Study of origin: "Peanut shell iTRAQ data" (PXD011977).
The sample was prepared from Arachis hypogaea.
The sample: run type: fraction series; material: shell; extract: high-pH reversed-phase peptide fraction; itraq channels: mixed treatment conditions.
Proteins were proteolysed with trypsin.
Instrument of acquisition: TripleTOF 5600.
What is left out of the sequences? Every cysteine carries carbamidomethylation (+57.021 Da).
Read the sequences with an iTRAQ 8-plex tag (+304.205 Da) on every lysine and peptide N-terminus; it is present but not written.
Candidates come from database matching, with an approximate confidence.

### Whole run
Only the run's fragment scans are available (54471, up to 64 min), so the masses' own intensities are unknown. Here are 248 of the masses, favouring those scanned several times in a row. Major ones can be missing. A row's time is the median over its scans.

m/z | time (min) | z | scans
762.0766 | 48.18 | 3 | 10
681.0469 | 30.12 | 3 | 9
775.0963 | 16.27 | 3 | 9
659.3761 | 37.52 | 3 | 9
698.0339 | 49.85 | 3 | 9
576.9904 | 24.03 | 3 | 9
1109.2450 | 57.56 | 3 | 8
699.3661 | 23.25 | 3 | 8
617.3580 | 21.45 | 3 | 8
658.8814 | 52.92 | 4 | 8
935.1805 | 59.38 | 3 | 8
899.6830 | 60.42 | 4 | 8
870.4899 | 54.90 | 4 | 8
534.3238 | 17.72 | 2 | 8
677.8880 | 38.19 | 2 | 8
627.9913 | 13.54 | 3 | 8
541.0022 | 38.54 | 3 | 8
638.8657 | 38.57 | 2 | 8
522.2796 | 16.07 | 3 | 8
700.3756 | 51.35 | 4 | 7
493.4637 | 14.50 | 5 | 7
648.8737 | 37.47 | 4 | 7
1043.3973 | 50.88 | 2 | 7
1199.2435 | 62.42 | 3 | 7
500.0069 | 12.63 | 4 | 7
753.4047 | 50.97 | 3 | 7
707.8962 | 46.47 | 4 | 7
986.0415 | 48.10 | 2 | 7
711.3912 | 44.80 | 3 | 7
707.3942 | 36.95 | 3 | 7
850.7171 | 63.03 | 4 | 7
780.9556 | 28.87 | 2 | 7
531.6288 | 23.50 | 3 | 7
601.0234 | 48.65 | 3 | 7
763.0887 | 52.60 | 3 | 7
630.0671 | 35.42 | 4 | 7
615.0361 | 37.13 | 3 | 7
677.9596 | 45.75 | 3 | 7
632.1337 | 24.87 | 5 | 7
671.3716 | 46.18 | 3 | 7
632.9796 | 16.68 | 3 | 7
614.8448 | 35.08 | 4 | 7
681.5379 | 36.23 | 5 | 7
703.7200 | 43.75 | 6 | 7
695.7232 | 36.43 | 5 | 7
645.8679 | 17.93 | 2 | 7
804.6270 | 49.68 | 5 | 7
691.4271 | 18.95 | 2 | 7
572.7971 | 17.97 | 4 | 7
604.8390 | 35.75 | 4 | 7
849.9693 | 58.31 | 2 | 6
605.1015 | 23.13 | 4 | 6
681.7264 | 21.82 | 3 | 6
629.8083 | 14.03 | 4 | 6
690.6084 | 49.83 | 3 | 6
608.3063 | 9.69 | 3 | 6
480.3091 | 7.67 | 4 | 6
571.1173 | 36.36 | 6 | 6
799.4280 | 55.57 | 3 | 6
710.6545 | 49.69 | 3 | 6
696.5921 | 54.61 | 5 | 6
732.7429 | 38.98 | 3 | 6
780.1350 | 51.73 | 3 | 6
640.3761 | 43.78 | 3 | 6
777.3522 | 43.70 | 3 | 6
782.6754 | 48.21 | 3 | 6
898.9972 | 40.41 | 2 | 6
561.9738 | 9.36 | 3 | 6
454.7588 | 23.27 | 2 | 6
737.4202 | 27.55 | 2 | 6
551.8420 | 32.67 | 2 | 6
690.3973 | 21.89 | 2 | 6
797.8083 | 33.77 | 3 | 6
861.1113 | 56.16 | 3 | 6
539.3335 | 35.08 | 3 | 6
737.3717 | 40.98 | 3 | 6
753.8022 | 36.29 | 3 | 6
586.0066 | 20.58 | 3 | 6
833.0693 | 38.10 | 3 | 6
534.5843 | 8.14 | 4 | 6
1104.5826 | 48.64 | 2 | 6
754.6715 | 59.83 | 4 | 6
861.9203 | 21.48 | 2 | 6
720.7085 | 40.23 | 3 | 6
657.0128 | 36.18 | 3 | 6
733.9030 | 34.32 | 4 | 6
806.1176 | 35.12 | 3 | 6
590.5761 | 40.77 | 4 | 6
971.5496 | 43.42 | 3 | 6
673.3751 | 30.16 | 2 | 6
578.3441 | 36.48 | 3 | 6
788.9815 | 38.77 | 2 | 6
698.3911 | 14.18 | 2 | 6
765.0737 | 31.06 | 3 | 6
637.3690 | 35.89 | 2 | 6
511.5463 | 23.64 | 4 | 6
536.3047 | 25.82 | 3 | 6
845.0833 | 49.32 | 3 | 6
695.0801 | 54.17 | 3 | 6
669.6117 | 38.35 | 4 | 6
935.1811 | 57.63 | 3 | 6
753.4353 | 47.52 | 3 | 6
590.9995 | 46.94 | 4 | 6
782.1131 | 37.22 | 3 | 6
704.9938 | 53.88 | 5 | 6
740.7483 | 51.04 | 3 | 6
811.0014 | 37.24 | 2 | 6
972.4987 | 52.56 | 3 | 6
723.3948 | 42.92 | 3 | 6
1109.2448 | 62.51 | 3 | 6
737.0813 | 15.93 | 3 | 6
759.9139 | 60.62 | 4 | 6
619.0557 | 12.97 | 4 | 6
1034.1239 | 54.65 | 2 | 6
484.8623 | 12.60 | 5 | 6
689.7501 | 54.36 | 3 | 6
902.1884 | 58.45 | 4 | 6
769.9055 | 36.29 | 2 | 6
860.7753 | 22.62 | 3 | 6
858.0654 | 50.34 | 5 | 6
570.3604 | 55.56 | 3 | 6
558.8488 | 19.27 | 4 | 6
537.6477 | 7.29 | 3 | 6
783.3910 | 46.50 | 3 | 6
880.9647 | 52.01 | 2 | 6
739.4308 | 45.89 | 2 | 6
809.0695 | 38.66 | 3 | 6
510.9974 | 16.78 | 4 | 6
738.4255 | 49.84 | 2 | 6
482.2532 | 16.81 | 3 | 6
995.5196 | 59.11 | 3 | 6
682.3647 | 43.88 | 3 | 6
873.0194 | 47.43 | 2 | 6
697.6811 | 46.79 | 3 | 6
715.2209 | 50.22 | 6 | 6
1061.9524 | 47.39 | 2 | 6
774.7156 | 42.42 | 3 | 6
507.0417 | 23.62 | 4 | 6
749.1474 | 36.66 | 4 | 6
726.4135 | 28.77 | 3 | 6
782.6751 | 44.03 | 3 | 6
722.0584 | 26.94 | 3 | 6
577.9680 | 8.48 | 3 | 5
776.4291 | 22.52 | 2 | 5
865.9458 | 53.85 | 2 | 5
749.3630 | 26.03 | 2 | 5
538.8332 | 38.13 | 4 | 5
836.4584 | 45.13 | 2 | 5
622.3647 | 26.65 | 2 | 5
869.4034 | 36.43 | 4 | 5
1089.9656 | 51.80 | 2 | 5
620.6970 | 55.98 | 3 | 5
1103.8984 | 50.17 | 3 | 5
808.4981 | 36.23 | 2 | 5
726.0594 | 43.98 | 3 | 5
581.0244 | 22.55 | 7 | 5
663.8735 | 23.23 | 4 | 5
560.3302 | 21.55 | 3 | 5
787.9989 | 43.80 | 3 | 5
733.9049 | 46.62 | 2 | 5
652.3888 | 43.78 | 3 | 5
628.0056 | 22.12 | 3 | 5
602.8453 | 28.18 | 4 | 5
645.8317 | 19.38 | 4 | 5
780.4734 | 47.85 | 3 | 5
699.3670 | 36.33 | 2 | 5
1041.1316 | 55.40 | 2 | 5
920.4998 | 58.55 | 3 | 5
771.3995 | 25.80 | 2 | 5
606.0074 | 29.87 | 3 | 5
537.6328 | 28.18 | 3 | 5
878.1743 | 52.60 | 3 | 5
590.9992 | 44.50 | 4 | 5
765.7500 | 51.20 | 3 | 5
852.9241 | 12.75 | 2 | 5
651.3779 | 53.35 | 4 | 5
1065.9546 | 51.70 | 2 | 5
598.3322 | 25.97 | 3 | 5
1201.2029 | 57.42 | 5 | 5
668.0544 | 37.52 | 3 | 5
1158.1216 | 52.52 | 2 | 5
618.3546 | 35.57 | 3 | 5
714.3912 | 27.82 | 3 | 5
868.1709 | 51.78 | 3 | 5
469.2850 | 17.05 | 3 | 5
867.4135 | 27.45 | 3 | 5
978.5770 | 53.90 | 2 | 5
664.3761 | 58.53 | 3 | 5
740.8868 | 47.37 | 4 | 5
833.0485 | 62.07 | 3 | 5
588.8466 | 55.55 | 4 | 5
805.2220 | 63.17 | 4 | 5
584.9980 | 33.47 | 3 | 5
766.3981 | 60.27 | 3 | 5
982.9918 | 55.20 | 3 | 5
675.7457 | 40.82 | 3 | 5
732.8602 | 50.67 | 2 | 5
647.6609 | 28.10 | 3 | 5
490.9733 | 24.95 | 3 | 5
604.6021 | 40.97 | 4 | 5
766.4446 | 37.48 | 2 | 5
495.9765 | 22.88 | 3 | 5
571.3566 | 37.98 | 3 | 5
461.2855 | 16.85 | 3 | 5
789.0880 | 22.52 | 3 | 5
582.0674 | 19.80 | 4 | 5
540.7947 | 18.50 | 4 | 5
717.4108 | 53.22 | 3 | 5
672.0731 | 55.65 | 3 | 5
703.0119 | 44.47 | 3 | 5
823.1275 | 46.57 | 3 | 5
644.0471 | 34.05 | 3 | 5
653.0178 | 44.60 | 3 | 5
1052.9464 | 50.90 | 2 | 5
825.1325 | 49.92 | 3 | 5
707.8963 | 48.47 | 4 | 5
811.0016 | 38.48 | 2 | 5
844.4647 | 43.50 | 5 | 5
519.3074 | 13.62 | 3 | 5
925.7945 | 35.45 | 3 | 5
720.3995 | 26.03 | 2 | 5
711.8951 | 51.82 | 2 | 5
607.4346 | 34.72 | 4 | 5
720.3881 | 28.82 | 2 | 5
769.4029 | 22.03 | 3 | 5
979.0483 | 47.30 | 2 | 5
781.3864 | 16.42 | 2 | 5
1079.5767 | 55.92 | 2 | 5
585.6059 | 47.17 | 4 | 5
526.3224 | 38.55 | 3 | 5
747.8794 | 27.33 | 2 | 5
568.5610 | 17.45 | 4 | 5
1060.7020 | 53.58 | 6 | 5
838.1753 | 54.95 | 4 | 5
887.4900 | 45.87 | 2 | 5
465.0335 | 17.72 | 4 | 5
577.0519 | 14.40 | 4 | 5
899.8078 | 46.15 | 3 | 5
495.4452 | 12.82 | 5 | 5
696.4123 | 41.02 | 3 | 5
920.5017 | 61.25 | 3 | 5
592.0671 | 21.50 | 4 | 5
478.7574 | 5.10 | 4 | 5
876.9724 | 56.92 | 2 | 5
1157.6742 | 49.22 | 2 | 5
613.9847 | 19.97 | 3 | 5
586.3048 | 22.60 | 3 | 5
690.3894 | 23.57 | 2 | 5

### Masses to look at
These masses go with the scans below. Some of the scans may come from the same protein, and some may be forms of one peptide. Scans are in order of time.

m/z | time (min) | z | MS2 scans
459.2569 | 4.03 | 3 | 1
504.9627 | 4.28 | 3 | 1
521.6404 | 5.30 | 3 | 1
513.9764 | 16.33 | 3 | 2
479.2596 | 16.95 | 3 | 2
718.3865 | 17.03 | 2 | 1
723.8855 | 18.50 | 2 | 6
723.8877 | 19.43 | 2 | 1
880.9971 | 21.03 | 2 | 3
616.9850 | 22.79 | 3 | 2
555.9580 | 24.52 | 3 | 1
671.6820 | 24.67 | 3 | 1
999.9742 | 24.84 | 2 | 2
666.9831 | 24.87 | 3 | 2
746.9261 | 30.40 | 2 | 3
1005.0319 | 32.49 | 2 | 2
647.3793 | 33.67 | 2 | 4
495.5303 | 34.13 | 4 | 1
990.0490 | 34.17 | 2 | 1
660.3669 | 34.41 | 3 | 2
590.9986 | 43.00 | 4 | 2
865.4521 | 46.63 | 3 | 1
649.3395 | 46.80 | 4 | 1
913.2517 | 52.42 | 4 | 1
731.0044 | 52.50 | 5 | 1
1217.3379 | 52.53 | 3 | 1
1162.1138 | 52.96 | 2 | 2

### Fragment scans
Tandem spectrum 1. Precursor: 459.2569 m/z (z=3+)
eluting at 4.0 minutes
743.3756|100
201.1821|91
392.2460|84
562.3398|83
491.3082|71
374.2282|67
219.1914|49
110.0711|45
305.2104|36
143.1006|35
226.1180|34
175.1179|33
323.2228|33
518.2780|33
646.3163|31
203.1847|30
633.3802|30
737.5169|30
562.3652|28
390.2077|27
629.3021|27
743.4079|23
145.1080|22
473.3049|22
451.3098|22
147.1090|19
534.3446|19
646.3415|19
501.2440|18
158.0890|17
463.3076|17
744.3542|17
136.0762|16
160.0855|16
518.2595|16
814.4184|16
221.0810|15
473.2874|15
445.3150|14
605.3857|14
ID: SVAAPQQSQR [0.99]
From: Aconitase/3-isopropylmalate dehydratase large subunit alpha/beta/alpha domain-containing protein (Ahy_A08g041269, A0A445C252)
Peak identities: {"y1": 175.1179, "y3": 390.2077, "y4": 518.2595, "y5": 646.3163, "y6": 743.3756, "y7": 814.4184, "b1": 392.2460, "b2": 491.3082, "b3": 562.3398, "b4": 633.3802, "y1-17": 158.0890, "y4-17": 501.2440, "y5-17": 629.3021, "b2-18": 473.3049, "a2": 463.3076, "a3": 534.3446, "a4": 605.3857, "int PQ": 226.1180, "tag ion": 305.2104}

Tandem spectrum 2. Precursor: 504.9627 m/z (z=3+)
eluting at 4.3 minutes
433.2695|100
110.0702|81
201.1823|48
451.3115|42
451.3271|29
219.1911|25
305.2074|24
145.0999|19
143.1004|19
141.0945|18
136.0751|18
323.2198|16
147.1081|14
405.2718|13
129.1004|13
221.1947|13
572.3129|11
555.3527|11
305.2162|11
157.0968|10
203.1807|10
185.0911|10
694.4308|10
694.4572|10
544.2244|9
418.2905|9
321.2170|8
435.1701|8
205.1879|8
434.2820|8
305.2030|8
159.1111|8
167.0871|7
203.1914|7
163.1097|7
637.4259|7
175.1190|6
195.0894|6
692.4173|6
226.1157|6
ID: QPSTTGSVK [0.98]
From: Aconitase/3-isopropylmalate dehydratase large subunit alpha/beta/alpha domain-containing protein (Ahy_A08g041269, A0A445C252)
Peak identities: {"y1": 451.3115, "y3": 637.4259, "y4": 694.4308, "b1": 433.2695, "a1": 405.2718}

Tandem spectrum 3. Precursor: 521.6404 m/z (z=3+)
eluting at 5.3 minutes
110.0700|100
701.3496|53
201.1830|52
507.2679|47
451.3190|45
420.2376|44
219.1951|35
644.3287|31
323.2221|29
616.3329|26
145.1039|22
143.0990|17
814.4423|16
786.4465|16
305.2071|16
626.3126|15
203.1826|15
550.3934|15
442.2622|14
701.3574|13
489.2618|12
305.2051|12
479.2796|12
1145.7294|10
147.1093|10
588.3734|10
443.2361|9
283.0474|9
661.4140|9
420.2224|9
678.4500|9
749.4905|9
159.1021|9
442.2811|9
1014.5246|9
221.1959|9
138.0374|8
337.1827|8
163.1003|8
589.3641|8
ID: DSHGIAQVK [0.99]
From: Small ribosomal subunit protein uS15 N-terminal domain-containing protein (Ahy_A02g005377, A0A445E6K4)
Peak identities: {"y1": 451.3190, "y2": 550.3934, "y3": 678.4500, "y4": 749.4905, "b1": 420.2376, "b2": 507.2679, "b3": 644.3287, "b4": 701.3496, "b5": 814.4423, "b6(2+)": 443.2361, "y3-17": 661.4140, "b2-18": 489.2618, "b3-18": 626.3126, "a2": 479.2796, "a3": 616.3329, "Imm-H": 110.0700}

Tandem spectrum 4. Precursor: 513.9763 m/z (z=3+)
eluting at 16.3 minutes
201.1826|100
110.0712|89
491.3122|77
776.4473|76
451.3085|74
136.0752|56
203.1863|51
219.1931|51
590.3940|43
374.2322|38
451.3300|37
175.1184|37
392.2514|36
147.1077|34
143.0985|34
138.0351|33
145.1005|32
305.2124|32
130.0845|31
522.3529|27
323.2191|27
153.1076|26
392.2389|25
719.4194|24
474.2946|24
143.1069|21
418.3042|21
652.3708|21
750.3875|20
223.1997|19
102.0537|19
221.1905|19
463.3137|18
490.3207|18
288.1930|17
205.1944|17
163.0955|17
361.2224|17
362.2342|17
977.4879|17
ID: SVVEGLEAK [0.99]
From: non-specific serine/threonine protein kinase (Ahy_B04g073476, A0A444ZQI3)
Peak identities: {"y2": 522.3529, "b1": 392.2389, "b2": 491.3122, "b4": 719.4194, "b5": 776.4473, "y4-17(2+)": 374.2322, "a2": 463.3137, "Imm-E": 102.0537, "tag ion": 305.2124}

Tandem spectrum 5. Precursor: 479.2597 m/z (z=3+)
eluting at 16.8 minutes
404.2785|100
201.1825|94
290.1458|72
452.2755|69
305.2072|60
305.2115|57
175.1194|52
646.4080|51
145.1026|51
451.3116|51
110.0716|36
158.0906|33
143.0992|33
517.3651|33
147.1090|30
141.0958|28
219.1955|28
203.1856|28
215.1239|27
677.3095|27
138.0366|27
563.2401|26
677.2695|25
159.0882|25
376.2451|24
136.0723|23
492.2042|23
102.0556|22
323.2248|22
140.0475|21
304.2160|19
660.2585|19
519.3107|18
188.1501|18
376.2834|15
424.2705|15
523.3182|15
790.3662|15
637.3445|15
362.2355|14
ID: VLELNASDDR [0.99]
From: AAA+ ATPase domain-containing protein (Ahy_A07g033764, A0A445CA11)
Peak identities: {"y1": 175.1194, "y2": 290.1458, "y4": 492.2042, "y5": 563.2401, "y7": 790.3662, "b1": 404.2785, "b2": 517.3651, "b3": 646.4080, "y1-17": 158.0906, "y6-17": 660.2585, "a1": 376.2834, "Imm-E": 102.0556, "tag ion": 305.2115}

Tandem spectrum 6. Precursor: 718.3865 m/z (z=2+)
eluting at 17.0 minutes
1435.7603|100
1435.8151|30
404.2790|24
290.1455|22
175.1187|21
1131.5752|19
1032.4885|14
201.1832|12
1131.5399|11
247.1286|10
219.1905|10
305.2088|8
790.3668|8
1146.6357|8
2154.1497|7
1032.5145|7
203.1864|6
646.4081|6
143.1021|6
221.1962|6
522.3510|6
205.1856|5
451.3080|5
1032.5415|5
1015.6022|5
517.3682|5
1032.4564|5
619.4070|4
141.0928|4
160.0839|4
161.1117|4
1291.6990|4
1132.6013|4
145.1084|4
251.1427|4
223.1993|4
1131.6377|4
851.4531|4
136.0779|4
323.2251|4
Same neutral mass as scan 5, at another charge and at about the same time. Shared peaks include scan 5's b1, b2, b3, y1, y2 and y7.
ID: VLELNASDDR [0.99]
From: AAA+ ATPase domain-containing protein (Ahy_A07g033764, A0A445CA11)
Peak identities: {"y1": 175.1187, "y2": 290.1455, "y7": 790.3668, "y9": 1032.4885, "b1": 404.2790, "b2": 517.3682, "b3": 646.4081, "b8": 1146.6357, "parent": 1435.7603}

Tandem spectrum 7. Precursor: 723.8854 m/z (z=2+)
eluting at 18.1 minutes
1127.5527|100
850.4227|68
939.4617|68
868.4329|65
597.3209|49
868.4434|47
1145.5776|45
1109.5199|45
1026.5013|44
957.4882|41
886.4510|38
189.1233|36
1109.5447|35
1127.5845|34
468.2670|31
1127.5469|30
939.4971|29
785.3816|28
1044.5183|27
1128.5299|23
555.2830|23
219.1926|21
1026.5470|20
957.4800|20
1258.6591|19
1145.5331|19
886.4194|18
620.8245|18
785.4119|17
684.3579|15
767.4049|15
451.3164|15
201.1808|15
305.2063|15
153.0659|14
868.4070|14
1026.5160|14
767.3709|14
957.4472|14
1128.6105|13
ID: YESTTASTLVA [0.99]
From: Small ribosomal subunit protein uS15 N-terminal domain-containing protein (Ahy_A02g005377, A0A445E6K4)
Peak identities: {"y2": 189.1233, "b1": 468.2670, "b2": 597.3209, "b3": 684.3579, "b4": 785.4119, "b5": 886.4510, "b6": 957.4800, "b7": 1044.5183, "b8": 1145.5776, "b9": 1258.6591, "b5-18": 868.4329, "b6-18": 939.4617, "b7-18": 1026.5013, "b8-18": 1127.5527}

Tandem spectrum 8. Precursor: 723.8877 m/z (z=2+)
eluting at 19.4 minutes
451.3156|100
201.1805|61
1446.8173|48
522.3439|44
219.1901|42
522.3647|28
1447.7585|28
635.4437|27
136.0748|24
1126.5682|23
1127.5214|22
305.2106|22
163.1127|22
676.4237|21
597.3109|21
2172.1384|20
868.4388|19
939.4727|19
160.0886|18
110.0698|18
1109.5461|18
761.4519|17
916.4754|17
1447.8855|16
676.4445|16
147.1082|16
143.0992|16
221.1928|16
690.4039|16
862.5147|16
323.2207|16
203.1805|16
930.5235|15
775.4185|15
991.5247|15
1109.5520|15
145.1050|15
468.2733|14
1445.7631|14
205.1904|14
ID: YESTTASTLVA [0.60] or anything else [0.40]
From: Small ribosomal subunit protein uS15 N-terminal domain-containing protein (Ahy_A02g005377, A0A445E6K4), if the peptide is right
Peak identities: {"b1": 468.2733, "b2": 597.3109, "b5-18": 868.4388, "b6-18": 939.4727, "Imm-Y": 136.0748, "tag ion": 305.2106}

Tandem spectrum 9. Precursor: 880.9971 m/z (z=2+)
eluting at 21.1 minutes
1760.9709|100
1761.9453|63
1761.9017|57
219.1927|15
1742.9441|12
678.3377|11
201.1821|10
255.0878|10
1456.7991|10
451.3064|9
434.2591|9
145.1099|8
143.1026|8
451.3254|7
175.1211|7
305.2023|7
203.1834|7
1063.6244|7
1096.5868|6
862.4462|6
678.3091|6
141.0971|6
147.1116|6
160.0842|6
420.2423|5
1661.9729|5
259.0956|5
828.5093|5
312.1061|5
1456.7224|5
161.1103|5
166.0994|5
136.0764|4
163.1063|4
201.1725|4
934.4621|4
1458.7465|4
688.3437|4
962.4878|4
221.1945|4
ID: EEDIAAYTIK [0.90]
From: NmrA-like domain-containing protein (Ahy_A07g035517, A0A445CEB3)
Peak identities: {"y1": 451.3254, "y4": 828.5093, "b1": 434.2591, "b3": 678.3377, "b5": 862.4462, "Imm-Y": 136.0764}

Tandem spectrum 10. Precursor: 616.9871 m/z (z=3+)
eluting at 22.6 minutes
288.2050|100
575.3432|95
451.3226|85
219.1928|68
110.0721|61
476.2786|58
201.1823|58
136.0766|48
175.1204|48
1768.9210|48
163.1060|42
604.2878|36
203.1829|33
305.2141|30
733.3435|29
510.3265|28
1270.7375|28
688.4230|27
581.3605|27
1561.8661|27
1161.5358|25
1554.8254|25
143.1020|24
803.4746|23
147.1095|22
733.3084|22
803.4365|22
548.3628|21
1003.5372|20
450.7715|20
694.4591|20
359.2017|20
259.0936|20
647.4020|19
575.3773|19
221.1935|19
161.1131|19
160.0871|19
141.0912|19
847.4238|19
ID: GNVIDAEIEMNPSR [0.99]
From: NADH:ubiquinone oxidoreductase intermediate-associated protein 30 domain-containing protein (Ahy_B03g068325, A0A445A9F6)
Peak identities: {"y1": 175.1204, "y3": 359.2017, "y5": 604.2878, "y6": 733.3435, "y10": 1161.5358, "b2": 476.2786, "b3": 575.3432, "b4": 688.4230, "b7": 1003.5372, "tag ion": 305.2141}

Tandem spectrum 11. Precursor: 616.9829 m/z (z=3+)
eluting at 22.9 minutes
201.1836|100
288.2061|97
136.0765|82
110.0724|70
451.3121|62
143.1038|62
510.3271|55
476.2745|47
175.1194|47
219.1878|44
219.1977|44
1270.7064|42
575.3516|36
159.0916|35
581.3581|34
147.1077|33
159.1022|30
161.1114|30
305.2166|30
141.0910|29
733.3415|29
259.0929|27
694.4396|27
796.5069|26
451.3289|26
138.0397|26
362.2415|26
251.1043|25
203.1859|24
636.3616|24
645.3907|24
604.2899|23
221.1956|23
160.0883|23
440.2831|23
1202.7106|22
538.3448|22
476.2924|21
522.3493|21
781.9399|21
Same precursor as scan 10 and at about the same time. Shared peaks include scan 10's b2, b3, y1, y5 and y6.
ID: GNVIDAEIEMNPSR [0.90]
From: NADH:ubiquinone oxidoreductase intermediate-associated protein 30 domain-containing protein (Ahy_B03g068325, A0A445A9F6)
Peak identities: {"y1": 175.1194, "y5": 604.2899, "y6": 733.3415, "b2": 476.2745, "b3": 575.3516, "tag ion": 305.2166}

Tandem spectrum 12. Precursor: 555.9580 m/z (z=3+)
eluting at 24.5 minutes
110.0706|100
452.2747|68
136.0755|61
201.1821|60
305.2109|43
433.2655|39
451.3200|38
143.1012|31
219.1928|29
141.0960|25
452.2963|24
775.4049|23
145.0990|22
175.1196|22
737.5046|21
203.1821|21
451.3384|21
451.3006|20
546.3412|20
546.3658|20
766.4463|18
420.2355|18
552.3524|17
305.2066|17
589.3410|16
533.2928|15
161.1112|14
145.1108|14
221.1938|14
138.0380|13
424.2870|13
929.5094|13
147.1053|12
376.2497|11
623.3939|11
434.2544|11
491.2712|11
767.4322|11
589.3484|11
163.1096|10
ID: FHADMNLNMIR [0.99]
From: Lysosomal beta A mannosidase (Ahy_B06g081053, A0A444YK12)
Peak identities: {"y1": 175.1196, "y4": 533.2928, "b2": 589.3410, "b4": 775.4049, "a1": 424.2870, "Imm-H": 110.0706, "tag ion": 305.2109}

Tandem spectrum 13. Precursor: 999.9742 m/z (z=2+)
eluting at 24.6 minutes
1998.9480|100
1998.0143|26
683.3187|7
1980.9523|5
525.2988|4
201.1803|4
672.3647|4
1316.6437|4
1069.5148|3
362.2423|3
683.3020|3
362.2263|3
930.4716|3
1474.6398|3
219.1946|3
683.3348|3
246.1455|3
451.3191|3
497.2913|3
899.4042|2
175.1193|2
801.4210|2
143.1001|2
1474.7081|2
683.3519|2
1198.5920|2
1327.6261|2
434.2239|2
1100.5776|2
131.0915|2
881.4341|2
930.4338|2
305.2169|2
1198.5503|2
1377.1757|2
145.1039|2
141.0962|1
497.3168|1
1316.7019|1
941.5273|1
ID: GYFEEAVTDSSGNYR [0.90]
From: Carbohydrate-binding-like fold protein (Ahy_A06g027131, A0A445CMQ2)
Peak identities: {"y1": 175.1193, "y6": 683.3187, "y8": 899.4042, "y10": 1069.5148, "y11": 1198.5503, "y13": 1474.6398, "b1": 362.2423, "b2": 525.2988, "b3": 672.3647, "b4": 801.4210, "b5": 930.4338, "b7": 1100.5776, "b9": 1316.6437, "parent": 1998.9480, "tag ion": 305.2169}

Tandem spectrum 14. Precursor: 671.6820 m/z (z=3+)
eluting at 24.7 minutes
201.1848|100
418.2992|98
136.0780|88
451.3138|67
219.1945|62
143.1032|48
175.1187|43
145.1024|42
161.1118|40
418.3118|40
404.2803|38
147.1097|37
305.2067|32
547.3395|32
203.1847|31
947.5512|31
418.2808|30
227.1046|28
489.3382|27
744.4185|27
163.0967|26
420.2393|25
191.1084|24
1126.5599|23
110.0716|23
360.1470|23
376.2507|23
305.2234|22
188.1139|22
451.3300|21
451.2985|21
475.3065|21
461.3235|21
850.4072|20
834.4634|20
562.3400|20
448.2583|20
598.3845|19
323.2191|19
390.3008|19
ID: LEQSLNN(deam)GEGFASSVR [0.30] or LEQSLNNGEGFASSVR at M+1 [0.15] or LEQSLN(deam)NGEGFASSVR [0.10] or anything else [0.45]
Either deamidation, or the instrument picked a heavier isotope.
From: Protein ROOT HAIR DEFECTIVE 3 homolog (Ahy_B04g069788, A0A444ZDK8), if the peptide is right
Peak identities for the leading candidate: {"y1": 175.1187, "y4": 448.2583, "b1": 418.2992, "b2": 547.3395, "b4-18": 744.4185, "a1": 390.3008}

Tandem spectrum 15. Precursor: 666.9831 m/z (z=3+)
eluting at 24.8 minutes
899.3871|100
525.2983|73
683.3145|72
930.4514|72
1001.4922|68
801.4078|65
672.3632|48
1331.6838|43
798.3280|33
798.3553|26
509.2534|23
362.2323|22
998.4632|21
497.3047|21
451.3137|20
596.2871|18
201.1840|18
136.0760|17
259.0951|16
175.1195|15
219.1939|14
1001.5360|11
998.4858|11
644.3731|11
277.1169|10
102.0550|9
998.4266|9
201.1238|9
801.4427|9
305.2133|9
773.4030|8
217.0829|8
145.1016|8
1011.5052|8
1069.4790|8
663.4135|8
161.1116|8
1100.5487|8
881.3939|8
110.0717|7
The same neutral mass as scan 13, in a different charge state and at about the same time. Shared peaks include that scan's b1, b2, b3, b4, b5, y1, y6 and y8.
ID: GYFEEAVTDSSGNYR [0.99]
From: Carbohydrate-binding-like fold protein (Ahy_A06g027131, A0A445CMQ2)
Peak identities: {"y1": 175.1195, "y4": 509.2534, "y5": 596.2871, "y6": 683.3145, "y7": 798.3280, "y8": 899.3871, "y9": 998.4632, "y10": 1069.4790, "b1": 362.2323, "b2": 525.2983, "b3": 672.3632, "b4": 801.4078, "b5": 930.4514, "b6": 1001.4922, "b7": 1100.5487, "a2": 497.3047, "a3": 644.3731, "int VT": 201.1238, "int TD": 217.0829, "int EE": 259.0951, "int FE": 277.1169, "Imm-E": 102.0550, "Imm-Y": 136.0760, "tag ion": 305.2133}

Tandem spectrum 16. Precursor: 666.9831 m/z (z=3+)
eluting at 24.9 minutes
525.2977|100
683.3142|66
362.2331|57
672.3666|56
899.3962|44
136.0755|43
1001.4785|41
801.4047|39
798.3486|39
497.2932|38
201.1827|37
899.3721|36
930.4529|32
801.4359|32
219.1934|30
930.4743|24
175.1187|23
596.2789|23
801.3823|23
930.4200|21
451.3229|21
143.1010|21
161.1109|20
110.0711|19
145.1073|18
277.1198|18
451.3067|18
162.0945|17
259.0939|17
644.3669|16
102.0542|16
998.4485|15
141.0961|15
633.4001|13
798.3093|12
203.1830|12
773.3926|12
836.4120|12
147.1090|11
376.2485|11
The same precursor as scan 15 and at about the same time. Shared peaks include that scan's b4, b5, b6, y1, y5, y6, y8 and y9.
ID: GYFEEAVTDSSGNYR [0.99]
From: Carbohydrate-binding-like fold protein (Ahy_A06g027131, A0A445CMQ2)
Peak identities: {"y1": 175.1187, "y5": 596.2789, "y6": 683.3142, "y7": 798.3486, "y8": 899.3962, "y9": 998.4485, "b1": 362.2331, "b2": 525.2977, "b3": 672.3666, "b4": 801.4047, "b5": 930.4529, "b6": 1001.4785, "a2": 497.2932, "a3": 644.3669, "int EE": 259.0939, "int FE": 277.1198, "Imm-E": 102.0542, "Imm-Y": 136.0755}

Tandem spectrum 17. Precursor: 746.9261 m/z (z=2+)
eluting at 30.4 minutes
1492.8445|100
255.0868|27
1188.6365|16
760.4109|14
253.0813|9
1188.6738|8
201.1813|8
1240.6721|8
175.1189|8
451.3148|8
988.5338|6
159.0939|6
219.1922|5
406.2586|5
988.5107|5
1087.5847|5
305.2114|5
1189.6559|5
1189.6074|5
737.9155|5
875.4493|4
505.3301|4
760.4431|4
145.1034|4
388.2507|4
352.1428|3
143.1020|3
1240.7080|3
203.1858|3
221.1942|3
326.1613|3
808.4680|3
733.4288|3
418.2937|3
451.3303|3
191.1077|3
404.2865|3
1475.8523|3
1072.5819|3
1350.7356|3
ID: TVLDSGWLAAR [0.99]
From: Lysosomal beta A mannosidase (Ahy_B06g081053, A0A444YK12)
Peak identities: {"y1": 175.1189, "y7": 760.4109, "y8": 875.4493, "y9": 988.5107, "y10": 1087.5847, "b1": 406.2586, "b2": 505.3301, "b4": 733.4288, "parent-18(2+)": 737.9155, "parent": 1492.8445, "Imm-W": 159.0939, "tag ion": 305.2114}

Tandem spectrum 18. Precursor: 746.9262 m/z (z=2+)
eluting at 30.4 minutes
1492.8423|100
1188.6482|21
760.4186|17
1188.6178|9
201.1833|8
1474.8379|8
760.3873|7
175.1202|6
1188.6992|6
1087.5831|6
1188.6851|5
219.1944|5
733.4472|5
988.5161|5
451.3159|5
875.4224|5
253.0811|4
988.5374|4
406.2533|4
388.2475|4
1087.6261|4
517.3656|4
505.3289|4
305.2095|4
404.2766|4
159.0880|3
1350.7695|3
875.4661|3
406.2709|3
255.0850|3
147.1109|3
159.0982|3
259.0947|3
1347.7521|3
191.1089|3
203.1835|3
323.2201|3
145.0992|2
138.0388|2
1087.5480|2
Same precursor as scan 17 and at about the same time. The peaks in common include scan 17's b1, b2, y1, y7, y9 and y10.
ID: TVLDSGWLAAR [0.99]
From: Lysosomal beta A mannosidase (Ahy_B06g081053, A0A444YK12)
Peak identities: {"y1": 175.1202, "y7": 760.4186, "y8": 875.4224, "y9": 988.5161, "y10": 1087.5831, "b1": 406.2533, "b2": 505.3289, "b4": 733.4472, "parent": 1492.8423, "tag ion": 305.2095}

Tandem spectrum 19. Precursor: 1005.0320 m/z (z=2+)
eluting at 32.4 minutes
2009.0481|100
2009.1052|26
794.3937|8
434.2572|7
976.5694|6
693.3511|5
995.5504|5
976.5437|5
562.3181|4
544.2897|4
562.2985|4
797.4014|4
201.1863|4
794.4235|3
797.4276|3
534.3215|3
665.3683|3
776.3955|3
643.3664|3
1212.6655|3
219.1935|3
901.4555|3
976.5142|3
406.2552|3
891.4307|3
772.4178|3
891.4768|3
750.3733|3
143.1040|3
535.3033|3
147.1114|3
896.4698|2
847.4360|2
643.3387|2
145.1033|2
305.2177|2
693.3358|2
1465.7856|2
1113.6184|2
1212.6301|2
ID: TEFDVVIEEVPSNAR [0.90]
From: Ribosomal protein L7/L12 C-terminal domain-containing protein (Ahy_B10g101663, A0A444X018)
Peak identities: {"y5": 544.2897, "y11": 1212.6655, "b1": 406.2552, "b2": 535.3033, "b4": 797.4014, "b5": 896.4698, "b6": 995.5504, "b10": 1465.7856, "parent": 2009.0481}

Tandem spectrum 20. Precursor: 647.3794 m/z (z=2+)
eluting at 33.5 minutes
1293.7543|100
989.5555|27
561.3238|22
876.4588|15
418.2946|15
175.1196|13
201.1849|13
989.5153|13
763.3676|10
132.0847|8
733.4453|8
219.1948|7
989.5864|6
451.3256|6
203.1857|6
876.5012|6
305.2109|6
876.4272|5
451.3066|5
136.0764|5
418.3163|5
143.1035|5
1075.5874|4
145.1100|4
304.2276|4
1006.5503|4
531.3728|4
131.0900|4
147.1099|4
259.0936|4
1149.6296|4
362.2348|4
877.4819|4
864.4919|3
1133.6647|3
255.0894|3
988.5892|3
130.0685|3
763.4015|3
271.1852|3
ID: LLSDMAAIR [0.95]
From: Protein ROOT HAIR DEFECTIVE 3 homolog (Ahy_B04g069788, A0A444ZDK8)
Peak identities: {"y1": 175.1196, "y5": 561.3238, "y7": 763.3676, "y8": 876.4588, "b1": 418.2946, "b2": 531.3728, "b4": 733.4453, "b5": 864.4919, "b7": 1006.5503, "parent": 1293.7543, "tag ion": 305.2109}

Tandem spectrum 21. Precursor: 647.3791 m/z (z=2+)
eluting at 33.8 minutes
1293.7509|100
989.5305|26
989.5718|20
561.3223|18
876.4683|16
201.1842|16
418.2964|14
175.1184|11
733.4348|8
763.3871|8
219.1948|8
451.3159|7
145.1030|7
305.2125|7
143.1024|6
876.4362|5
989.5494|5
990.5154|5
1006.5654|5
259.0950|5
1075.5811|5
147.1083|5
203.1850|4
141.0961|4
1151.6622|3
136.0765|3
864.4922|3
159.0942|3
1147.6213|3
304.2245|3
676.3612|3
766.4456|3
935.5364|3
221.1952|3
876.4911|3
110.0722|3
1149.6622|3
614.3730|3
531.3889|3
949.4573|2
Same precursor as scan 20 and at about the same time. Recurring here: that scan's b1, b4, b5, b7, y1, y5 and y8.
ID: LLSDMAAIR [0.99]
From: Protein ROOT HAIR DEFECTIVE 3 homolog (Ahy_B04g069788, A0A444ZDK8)
Peak identities: {"y1": 175.1184, "y5": 561.3223, "y6": 676.3612, "y7": 763.3871, "y8": 876.4683, "b1": 418.2964, "b2": 531.3889, "b4": 733.4348, "b5": 864.4922, "b6": 935.5364, "b7": 1006.5654, "tag ion": 305.2125}

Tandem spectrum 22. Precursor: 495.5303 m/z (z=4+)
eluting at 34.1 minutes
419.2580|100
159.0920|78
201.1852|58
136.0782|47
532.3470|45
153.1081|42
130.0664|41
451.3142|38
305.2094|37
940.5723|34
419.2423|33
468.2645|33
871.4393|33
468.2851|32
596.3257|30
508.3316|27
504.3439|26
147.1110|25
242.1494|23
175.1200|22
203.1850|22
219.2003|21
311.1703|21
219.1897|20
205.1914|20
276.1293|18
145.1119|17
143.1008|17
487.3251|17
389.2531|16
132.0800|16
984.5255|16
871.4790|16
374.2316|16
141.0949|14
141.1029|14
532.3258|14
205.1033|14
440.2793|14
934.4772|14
ID: YQFGALVWSDGK [0.90]
From: non-specific serine/threonine protein kinase (Ahy_B04g073476, A0A444ZQI3)
Peak identities: {"y1": 451.3142, "y2": 508.3316, "b1": 468.2851, "b2": 596.3257, "a1": 440.2793, "int GAL": 242.1494, "Imm-Y": 136.0782, "Imm-W": 159.0920}

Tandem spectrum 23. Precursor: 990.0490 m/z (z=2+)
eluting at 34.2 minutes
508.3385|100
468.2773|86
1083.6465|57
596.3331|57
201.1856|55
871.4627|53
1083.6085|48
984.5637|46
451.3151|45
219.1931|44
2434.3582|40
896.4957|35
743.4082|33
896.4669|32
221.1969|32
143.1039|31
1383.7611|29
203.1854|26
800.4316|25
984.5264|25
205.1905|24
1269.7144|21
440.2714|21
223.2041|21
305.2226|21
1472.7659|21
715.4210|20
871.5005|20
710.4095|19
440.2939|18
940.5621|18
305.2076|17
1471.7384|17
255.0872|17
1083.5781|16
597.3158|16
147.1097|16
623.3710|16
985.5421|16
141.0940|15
Same neutral mass as scan 22, in a different charge state and at about the same time. The peaks in common include that scan's b1, b2, y1 and y2.
ID: YQFGALVWSDGK [0.99]
From: non-specific serine/threonine protein kinase (Ahy_B04g073476, A0A444ZQI3)
Peak identities: {"y1": 451.3151, "y2": 508.3385, "y3": 623.3710, "y4": 710.4095, "y5": 896.4669, "y10": 1383.7611, "b1": 468.2773, "b2": 596.3331, "b3": 743.4082, "b4": 800.4316, "b5": 871.4627, "b6": 984.5637, "b7": 1083.6085, "b8": 1269.7144, "b10": 1471.7384, "a3": 715.4210}

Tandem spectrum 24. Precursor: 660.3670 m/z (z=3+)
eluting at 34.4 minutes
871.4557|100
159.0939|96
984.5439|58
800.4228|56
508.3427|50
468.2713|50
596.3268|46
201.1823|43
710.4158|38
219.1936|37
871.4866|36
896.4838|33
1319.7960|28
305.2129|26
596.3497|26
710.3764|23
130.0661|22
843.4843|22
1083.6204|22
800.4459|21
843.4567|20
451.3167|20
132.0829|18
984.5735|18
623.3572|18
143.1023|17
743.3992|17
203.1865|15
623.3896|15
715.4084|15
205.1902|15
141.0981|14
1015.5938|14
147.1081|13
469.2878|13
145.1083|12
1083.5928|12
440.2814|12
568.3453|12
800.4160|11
The same neutral mass as scan 23, at another charge and at about the same time. Recurring here: that scan's b4, b5, b6, b7, y1, y2, y3 and y5.
ID: YQFGALVWSDGK [0.99]
From: non-specific serine/threonine protein kinase (Ahy_B04g073476, A0A444ZQI3)
Peak identities: {"y1": 451.3167, "y2": 508.3427, "y3": 623.3572, "y5": 896.4838, "b1": 468.2713, "b2": 596.3268, "b3": 743.3992, "b4": 800.4228, "b5": 871.4557, "b6": 984.5439, "b7": 1083.6204, "a1": 440.2814, "a2": 568.3453, "a3": 715.4084, "Imm-W": 159.0939, "tag ion": 305.2129}

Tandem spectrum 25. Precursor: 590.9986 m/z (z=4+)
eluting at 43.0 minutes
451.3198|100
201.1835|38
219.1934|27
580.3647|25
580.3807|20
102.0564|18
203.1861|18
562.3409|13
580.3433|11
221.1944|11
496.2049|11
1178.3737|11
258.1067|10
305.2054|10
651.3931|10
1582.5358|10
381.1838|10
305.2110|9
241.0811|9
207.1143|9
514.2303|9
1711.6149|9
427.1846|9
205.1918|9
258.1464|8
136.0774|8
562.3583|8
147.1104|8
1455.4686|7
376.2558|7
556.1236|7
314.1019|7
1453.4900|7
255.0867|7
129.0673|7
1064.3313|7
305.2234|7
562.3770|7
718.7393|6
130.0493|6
ID: not identified

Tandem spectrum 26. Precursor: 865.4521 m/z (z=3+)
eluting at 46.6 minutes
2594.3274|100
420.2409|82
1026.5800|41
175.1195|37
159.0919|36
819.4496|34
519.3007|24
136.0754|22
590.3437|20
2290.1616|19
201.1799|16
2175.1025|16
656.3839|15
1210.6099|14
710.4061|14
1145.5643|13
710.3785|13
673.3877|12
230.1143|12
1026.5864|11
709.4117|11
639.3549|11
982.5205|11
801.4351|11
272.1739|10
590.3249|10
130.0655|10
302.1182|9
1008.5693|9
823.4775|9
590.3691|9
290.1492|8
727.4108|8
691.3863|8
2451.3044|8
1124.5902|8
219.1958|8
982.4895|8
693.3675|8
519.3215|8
ID: DVATQYVEGWDWIAPIRDR [0.99]
From: Lysosomal beta A mannosidase (Ahy_B06g081053, A0A444YK12)
Peak identities: {"y1": 175.1195, "y2": 290.1492, "y5": 656.3839, "y6": 727.4108, "y8": 1026.5864, "y18": 2175.1025, "b1": 420.2409, "b2": 519.3007, "b3": 590.3437, "b4": 691.3863, "b5": 819.4496, "b6": 982.5205, "b8": 1210.6099, "y5-17": 639.3549, "y6-18": 709.4117, "y6-17": 710.4061, "y7-17": 823.4775, "y8-18": 1008.5693, "y9-17": 1124.5902, "b4-18": 673.3877, "b5-18": 801.4351, "parent": 2594.3274, "int TQ": 230.1143, "Imm-Y": 136.0754, "Imm-W": 159.0919}

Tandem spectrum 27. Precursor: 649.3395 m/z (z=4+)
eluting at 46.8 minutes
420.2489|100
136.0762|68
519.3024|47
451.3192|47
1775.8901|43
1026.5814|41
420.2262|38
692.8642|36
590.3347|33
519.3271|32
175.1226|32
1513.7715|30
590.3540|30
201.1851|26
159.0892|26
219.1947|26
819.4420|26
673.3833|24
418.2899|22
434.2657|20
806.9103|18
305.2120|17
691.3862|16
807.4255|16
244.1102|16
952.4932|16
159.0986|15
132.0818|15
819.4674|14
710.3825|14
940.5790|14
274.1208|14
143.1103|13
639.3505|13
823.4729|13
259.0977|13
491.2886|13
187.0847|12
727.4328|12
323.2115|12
Same neutral mass as scan 26, in a different charge state and at about the same time. The peaks in common include scan 26's b2, b3, b4, b5 and y8.
ID: DVATQYVEGWDWIAPIRDR [0.99]
From: Lysosomal beta A mannosidase (Ahy_B06g081053, A0A444YK12)
Peak identities: {"y6": 727.4328, "y8": 1026.5814, "y11(2+)": 692.8642, "y12": 1513.7715, "y13(2+)": 806.9103, "y14": 1775.8901, "y15(2+)": 952.4932, "b2": 519.3024, "b3": 590.3540, "b4": 691.3862, "b5": 819.4420, "y5-17": 639.3505, "y6-17": 710.3825, "y7-17": 823.4729, "b4-18": 673.3833, "int GW": 244.1102, "Imm-Y": 136.0762, "Imm-W": 159.0892, "tag ion": 305.2120}

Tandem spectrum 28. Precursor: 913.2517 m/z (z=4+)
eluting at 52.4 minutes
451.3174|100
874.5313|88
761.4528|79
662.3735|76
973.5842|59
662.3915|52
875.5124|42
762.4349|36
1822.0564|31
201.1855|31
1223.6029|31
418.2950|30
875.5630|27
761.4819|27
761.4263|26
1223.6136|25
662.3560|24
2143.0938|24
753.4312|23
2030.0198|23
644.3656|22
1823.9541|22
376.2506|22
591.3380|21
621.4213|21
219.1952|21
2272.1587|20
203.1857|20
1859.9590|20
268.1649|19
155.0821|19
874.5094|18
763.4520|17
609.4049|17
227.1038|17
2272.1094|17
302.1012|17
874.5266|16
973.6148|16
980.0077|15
ID: LAGPFDYGSGHVQPDLAIEPGLVYDIGLK [0.90]
From: non-specific serine/threonine protein kinase (Ahy_B04g073476, A0A444ZQI3)
Peak identities: {"y1": 451.3174, "y3": 621.4213, "b1": 418.2950, "b16(2+)": 980.0077, "b17": 2030.0198, "b18": 2143.0938, "b19": 2272.1587}

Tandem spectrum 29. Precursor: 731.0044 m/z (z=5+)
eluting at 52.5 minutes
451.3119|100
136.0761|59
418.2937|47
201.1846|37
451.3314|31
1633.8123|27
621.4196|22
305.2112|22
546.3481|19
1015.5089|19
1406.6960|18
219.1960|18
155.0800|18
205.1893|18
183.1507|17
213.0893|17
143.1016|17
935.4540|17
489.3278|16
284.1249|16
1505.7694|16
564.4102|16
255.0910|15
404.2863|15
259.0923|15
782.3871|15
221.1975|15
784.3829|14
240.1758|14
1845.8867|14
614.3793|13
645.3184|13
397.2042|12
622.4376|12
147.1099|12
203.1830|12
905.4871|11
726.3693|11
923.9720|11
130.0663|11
ID: LAGPFDYGSGHVQPDLAIEPGLVYDIGLK at M+1 [0.90]
From: non-specific serine/threonine protein kinase (Ahy_B04g073476, A0A444ZQI3)
Peak identities: {"y1": 451.3119, "y2": 564.4102, "y3": 621.4196, "b1": 418.2937, "b2": 489.3278, "b3": 546.3481, "b6": 905.4871, "b11": 1406.6960, "b12": 1505.7694, "b13": 1633.8123, "b15": 1845.8867, "b17(2+)": 1015.5089, "int GP": 155.0800, "int PDLA": 397.2042, "int PGLVYD": 645.3184, "Imm-Y": 136.0761, "tag ion": 305.2112}

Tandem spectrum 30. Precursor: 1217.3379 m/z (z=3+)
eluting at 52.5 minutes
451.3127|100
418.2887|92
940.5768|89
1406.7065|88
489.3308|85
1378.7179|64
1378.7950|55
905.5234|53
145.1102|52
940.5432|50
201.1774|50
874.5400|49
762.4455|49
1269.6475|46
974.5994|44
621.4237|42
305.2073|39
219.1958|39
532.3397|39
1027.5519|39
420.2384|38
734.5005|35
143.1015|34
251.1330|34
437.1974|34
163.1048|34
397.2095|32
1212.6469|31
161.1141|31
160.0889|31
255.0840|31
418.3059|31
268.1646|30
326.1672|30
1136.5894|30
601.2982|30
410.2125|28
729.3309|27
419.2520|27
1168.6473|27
The same neutral mass as scan 28, at another charge and at about the same time. Recurring here: scan 28's b1, y1 and y3.
ID: LAGPFDYGSGHVQPDLAIEPGLVYDIGLK [0.90]
From: non-specific serine/threonine protein kinase (Ahy_B04g073476, A0A444ZQI3)
Peak identities: {"y1": 451.3127, "y3": 621.4237, "y4": 734.5005, "b1": 418.2887, "b2": 489.3308, "b10": 1269.6475, "b11": 1406.7065, "b19(2+)": 1136.5894, "int PGL": 268.1646, "int PDL": 326.1672, "int PDLA": 397.2095}

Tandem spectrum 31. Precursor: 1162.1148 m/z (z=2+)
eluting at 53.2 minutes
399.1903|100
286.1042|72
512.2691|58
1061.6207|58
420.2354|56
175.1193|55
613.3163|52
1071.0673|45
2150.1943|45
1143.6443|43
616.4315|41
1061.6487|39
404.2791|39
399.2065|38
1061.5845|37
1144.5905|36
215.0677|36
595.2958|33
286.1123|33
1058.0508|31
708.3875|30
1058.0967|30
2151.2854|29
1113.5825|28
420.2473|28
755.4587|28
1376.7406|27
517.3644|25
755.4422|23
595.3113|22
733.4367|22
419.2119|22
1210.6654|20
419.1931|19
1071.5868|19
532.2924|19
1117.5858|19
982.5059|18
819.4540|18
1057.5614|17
Against scan 26, the neutral mass is about 271.12 Da lighter. The peaks in common include scan 26's b1, b5, b6 and y1. Moved by the same mass: scan 26's y8 to 755.4587 (y6 here).
ID: DVATQYVEGWDWIAPIR [0.90]
From: Lysosomal beta A mannosidase (Ahy_B06g081053, A0A444YK12)
Peak identities: {"y1": 175.1193, "y6": 755.4587, "y9": 1113.5825, "b1": 420.2354, "b5": 819.4540, "b6": 982.5059}

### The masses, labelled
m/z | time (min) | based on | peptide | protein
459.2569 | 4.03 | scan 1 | SVAAPQQSQR | Aconitase/3-isopropylmalate dehydratase large subunit alpha/beta/alpha domain-containing protein (A0A445C252)
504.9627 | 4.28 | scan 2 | QPSTTGSVK | Aconitase/3-isopropylmalate dehydratase large subunit alpha/beta/alpha domain-containing protein (A0A445C252)
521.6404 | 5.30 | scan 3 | DSHGIAQVK | Small ribosomal subunit protein uS15 N-terminal domain-containing protein (A0A445E6K4)
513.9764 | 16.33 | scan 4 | SVVEGLEAK | non-specific serine/threonine protein kinase (A0A444ZQI3)
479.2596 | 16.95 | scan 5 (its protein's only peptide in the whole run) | VLELNASDDR | AAA+ ATPase domain-containing protein (A0A445CA11) (rests on one peptide)
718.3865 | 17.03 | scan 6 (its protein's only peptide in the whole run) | VLELNASDDR | AAA+ ATPase domain-containing protein (A0A445CA11) (rests on one peptide)
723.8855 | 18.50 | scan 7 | YESTTASTLVA | Small ribosomal subunit protein uS15 N-terminal domain-containing protein (A0A445E6K4)
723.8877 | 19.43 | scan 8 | YESTTASTLVA (uncertain) | Small ribosomal subunit protein uS15 N-terminal domain-containing protein (A0A445E6K4), if the peptide is right
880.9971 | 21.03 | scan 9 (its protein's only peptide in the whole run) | EEDIAAYTIK | NmrA-like domain-containing protein (A0A445CEB3) (rests on one peptide)
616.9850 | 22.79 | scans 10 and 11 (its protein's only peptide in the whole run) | GNVIDAEIEMNPSR | NADH:ubiquinone oxidoreductase intermediate-associated protein 30 domain-containing protein (A0A445A9F6) (rests on one peptide)
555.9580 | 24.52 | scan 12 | FHADMNLNMIR | Lysosomal beta A mannosidase (A0A444YK12)
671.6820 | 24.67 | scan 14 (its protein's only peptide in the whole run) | LEQSLNN(deam)GEGFASSVR (only a guess) | Protein ROOT HAIR DEFECTIVE 3 homolog (A0A444ZDK8), if the peptide is right (rests on one peptide)
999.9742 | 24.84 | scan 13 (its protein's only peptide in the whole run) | GYFEEAVTDSSGNYR | Carbohydrate-binding-like fold protein (A0A445CMQ2) (rests on one peptide)
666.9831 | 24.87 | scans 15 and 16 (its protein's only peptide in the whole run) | GYFEEAVTDSSGNYR | Carbohydrate-binding-like fold protein (A0A445CMQ2) (rests on one peptide)
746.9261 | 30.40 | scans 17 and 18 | TVLDSGWLAAR | Lysosomal beta A mannosidase (A0A444YK12)
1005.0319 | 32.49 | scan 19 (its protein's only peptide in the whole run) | TEFDVVIEEVPSNAR | Ribosomal protein L7/L12 C-terminal domain-containing protein (A0A444X018) (rests on one peptide)
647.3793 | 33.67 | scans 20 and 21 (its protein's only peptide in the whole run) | LLSDMAAIR | Protein ROOT HAIR DEFECTIVE 3 homolog (A0A444ZDK8) (rests on one peptide)
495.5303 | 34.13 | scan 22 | YQFGALVWSDGK | non-specific serine/threonine protein kinase (A0A444ZQI3)
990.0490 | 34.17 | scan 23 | YQFGALVWSDGK | non-specific serine/threonine protein kinase (A0A444ZQI3)
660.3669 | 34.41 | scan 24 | YQFGALVWSDGK | non-specific serine/threonine protein kinase (A0A444ZQI3)
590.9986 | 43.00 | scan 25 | unknown | -
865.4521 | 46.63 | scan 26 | DVATQYVEGWDWIAPIRDR | Lysosomal beta A mannosidase (A0A444YK12)
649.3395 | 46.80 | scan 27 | DVATQYVEGWDWIAPIRDR | Lysosomal beta A mannosidase (A0A444YK12)
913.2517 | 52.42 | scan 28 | LAGPFDYGSGHVQPDLAIEPGLVYDIGLK | non-specific serine/threonine protein kinase (A0A444ZQI3)
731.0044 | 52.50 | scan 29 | LAGPFDYGSGHVQPDLAIEPGLVYDIGLK at M+1 | non-specific serine/threonine protein kinase (A0A444ZQI3)
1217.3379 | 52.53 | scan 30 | LAGPFDYGSGHVQPDLAIEPGLVYDIGLK | non-specific serine/threonine protein kinase (A0A444ZQI3)
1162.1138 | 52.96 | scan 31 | DVATQYVEGWDWIAPIR | Lysosomal beta A mannosidase (A0A444YK12)

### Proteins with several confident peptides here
- Scans 1 and 2: 2 peptides of Aconitase/3-isopropylmalate dehydratase large subunit alpha/beta/alpha domain-containing protein (Ahy_A08g041269, A0A445C252). These scans cover residues 49-67 of its 537 residues.
- Scans 3 and 7: 2 peptides of Small ribosomal subunit protein uS15 N-terminal domain-containing protein (Ahy_A02g005377, A0A445E6K4). These scans cover residues 56-64 and 141-151 of its 151 residues. Scan 8 may belong here too.
- Scans 4, 22, 23, 24, 28, 29 and 30: 3 peptides of non-specific serine/threonine protein kinase (Ahy_B04g073476, A0A444ZQI3). These scans cover residues 1404-1412, 1611-1639 and 1749-1760 of its 1773 residues.
- Scans 12, 17, 18, 26, 27 and 31: 4 peptides of Lysosomal beta A mannosidase (Ahy_B06g081053, A0A444YK12). These scans cover residues 8-18, 176-194 and 378-388 of its 969 residues.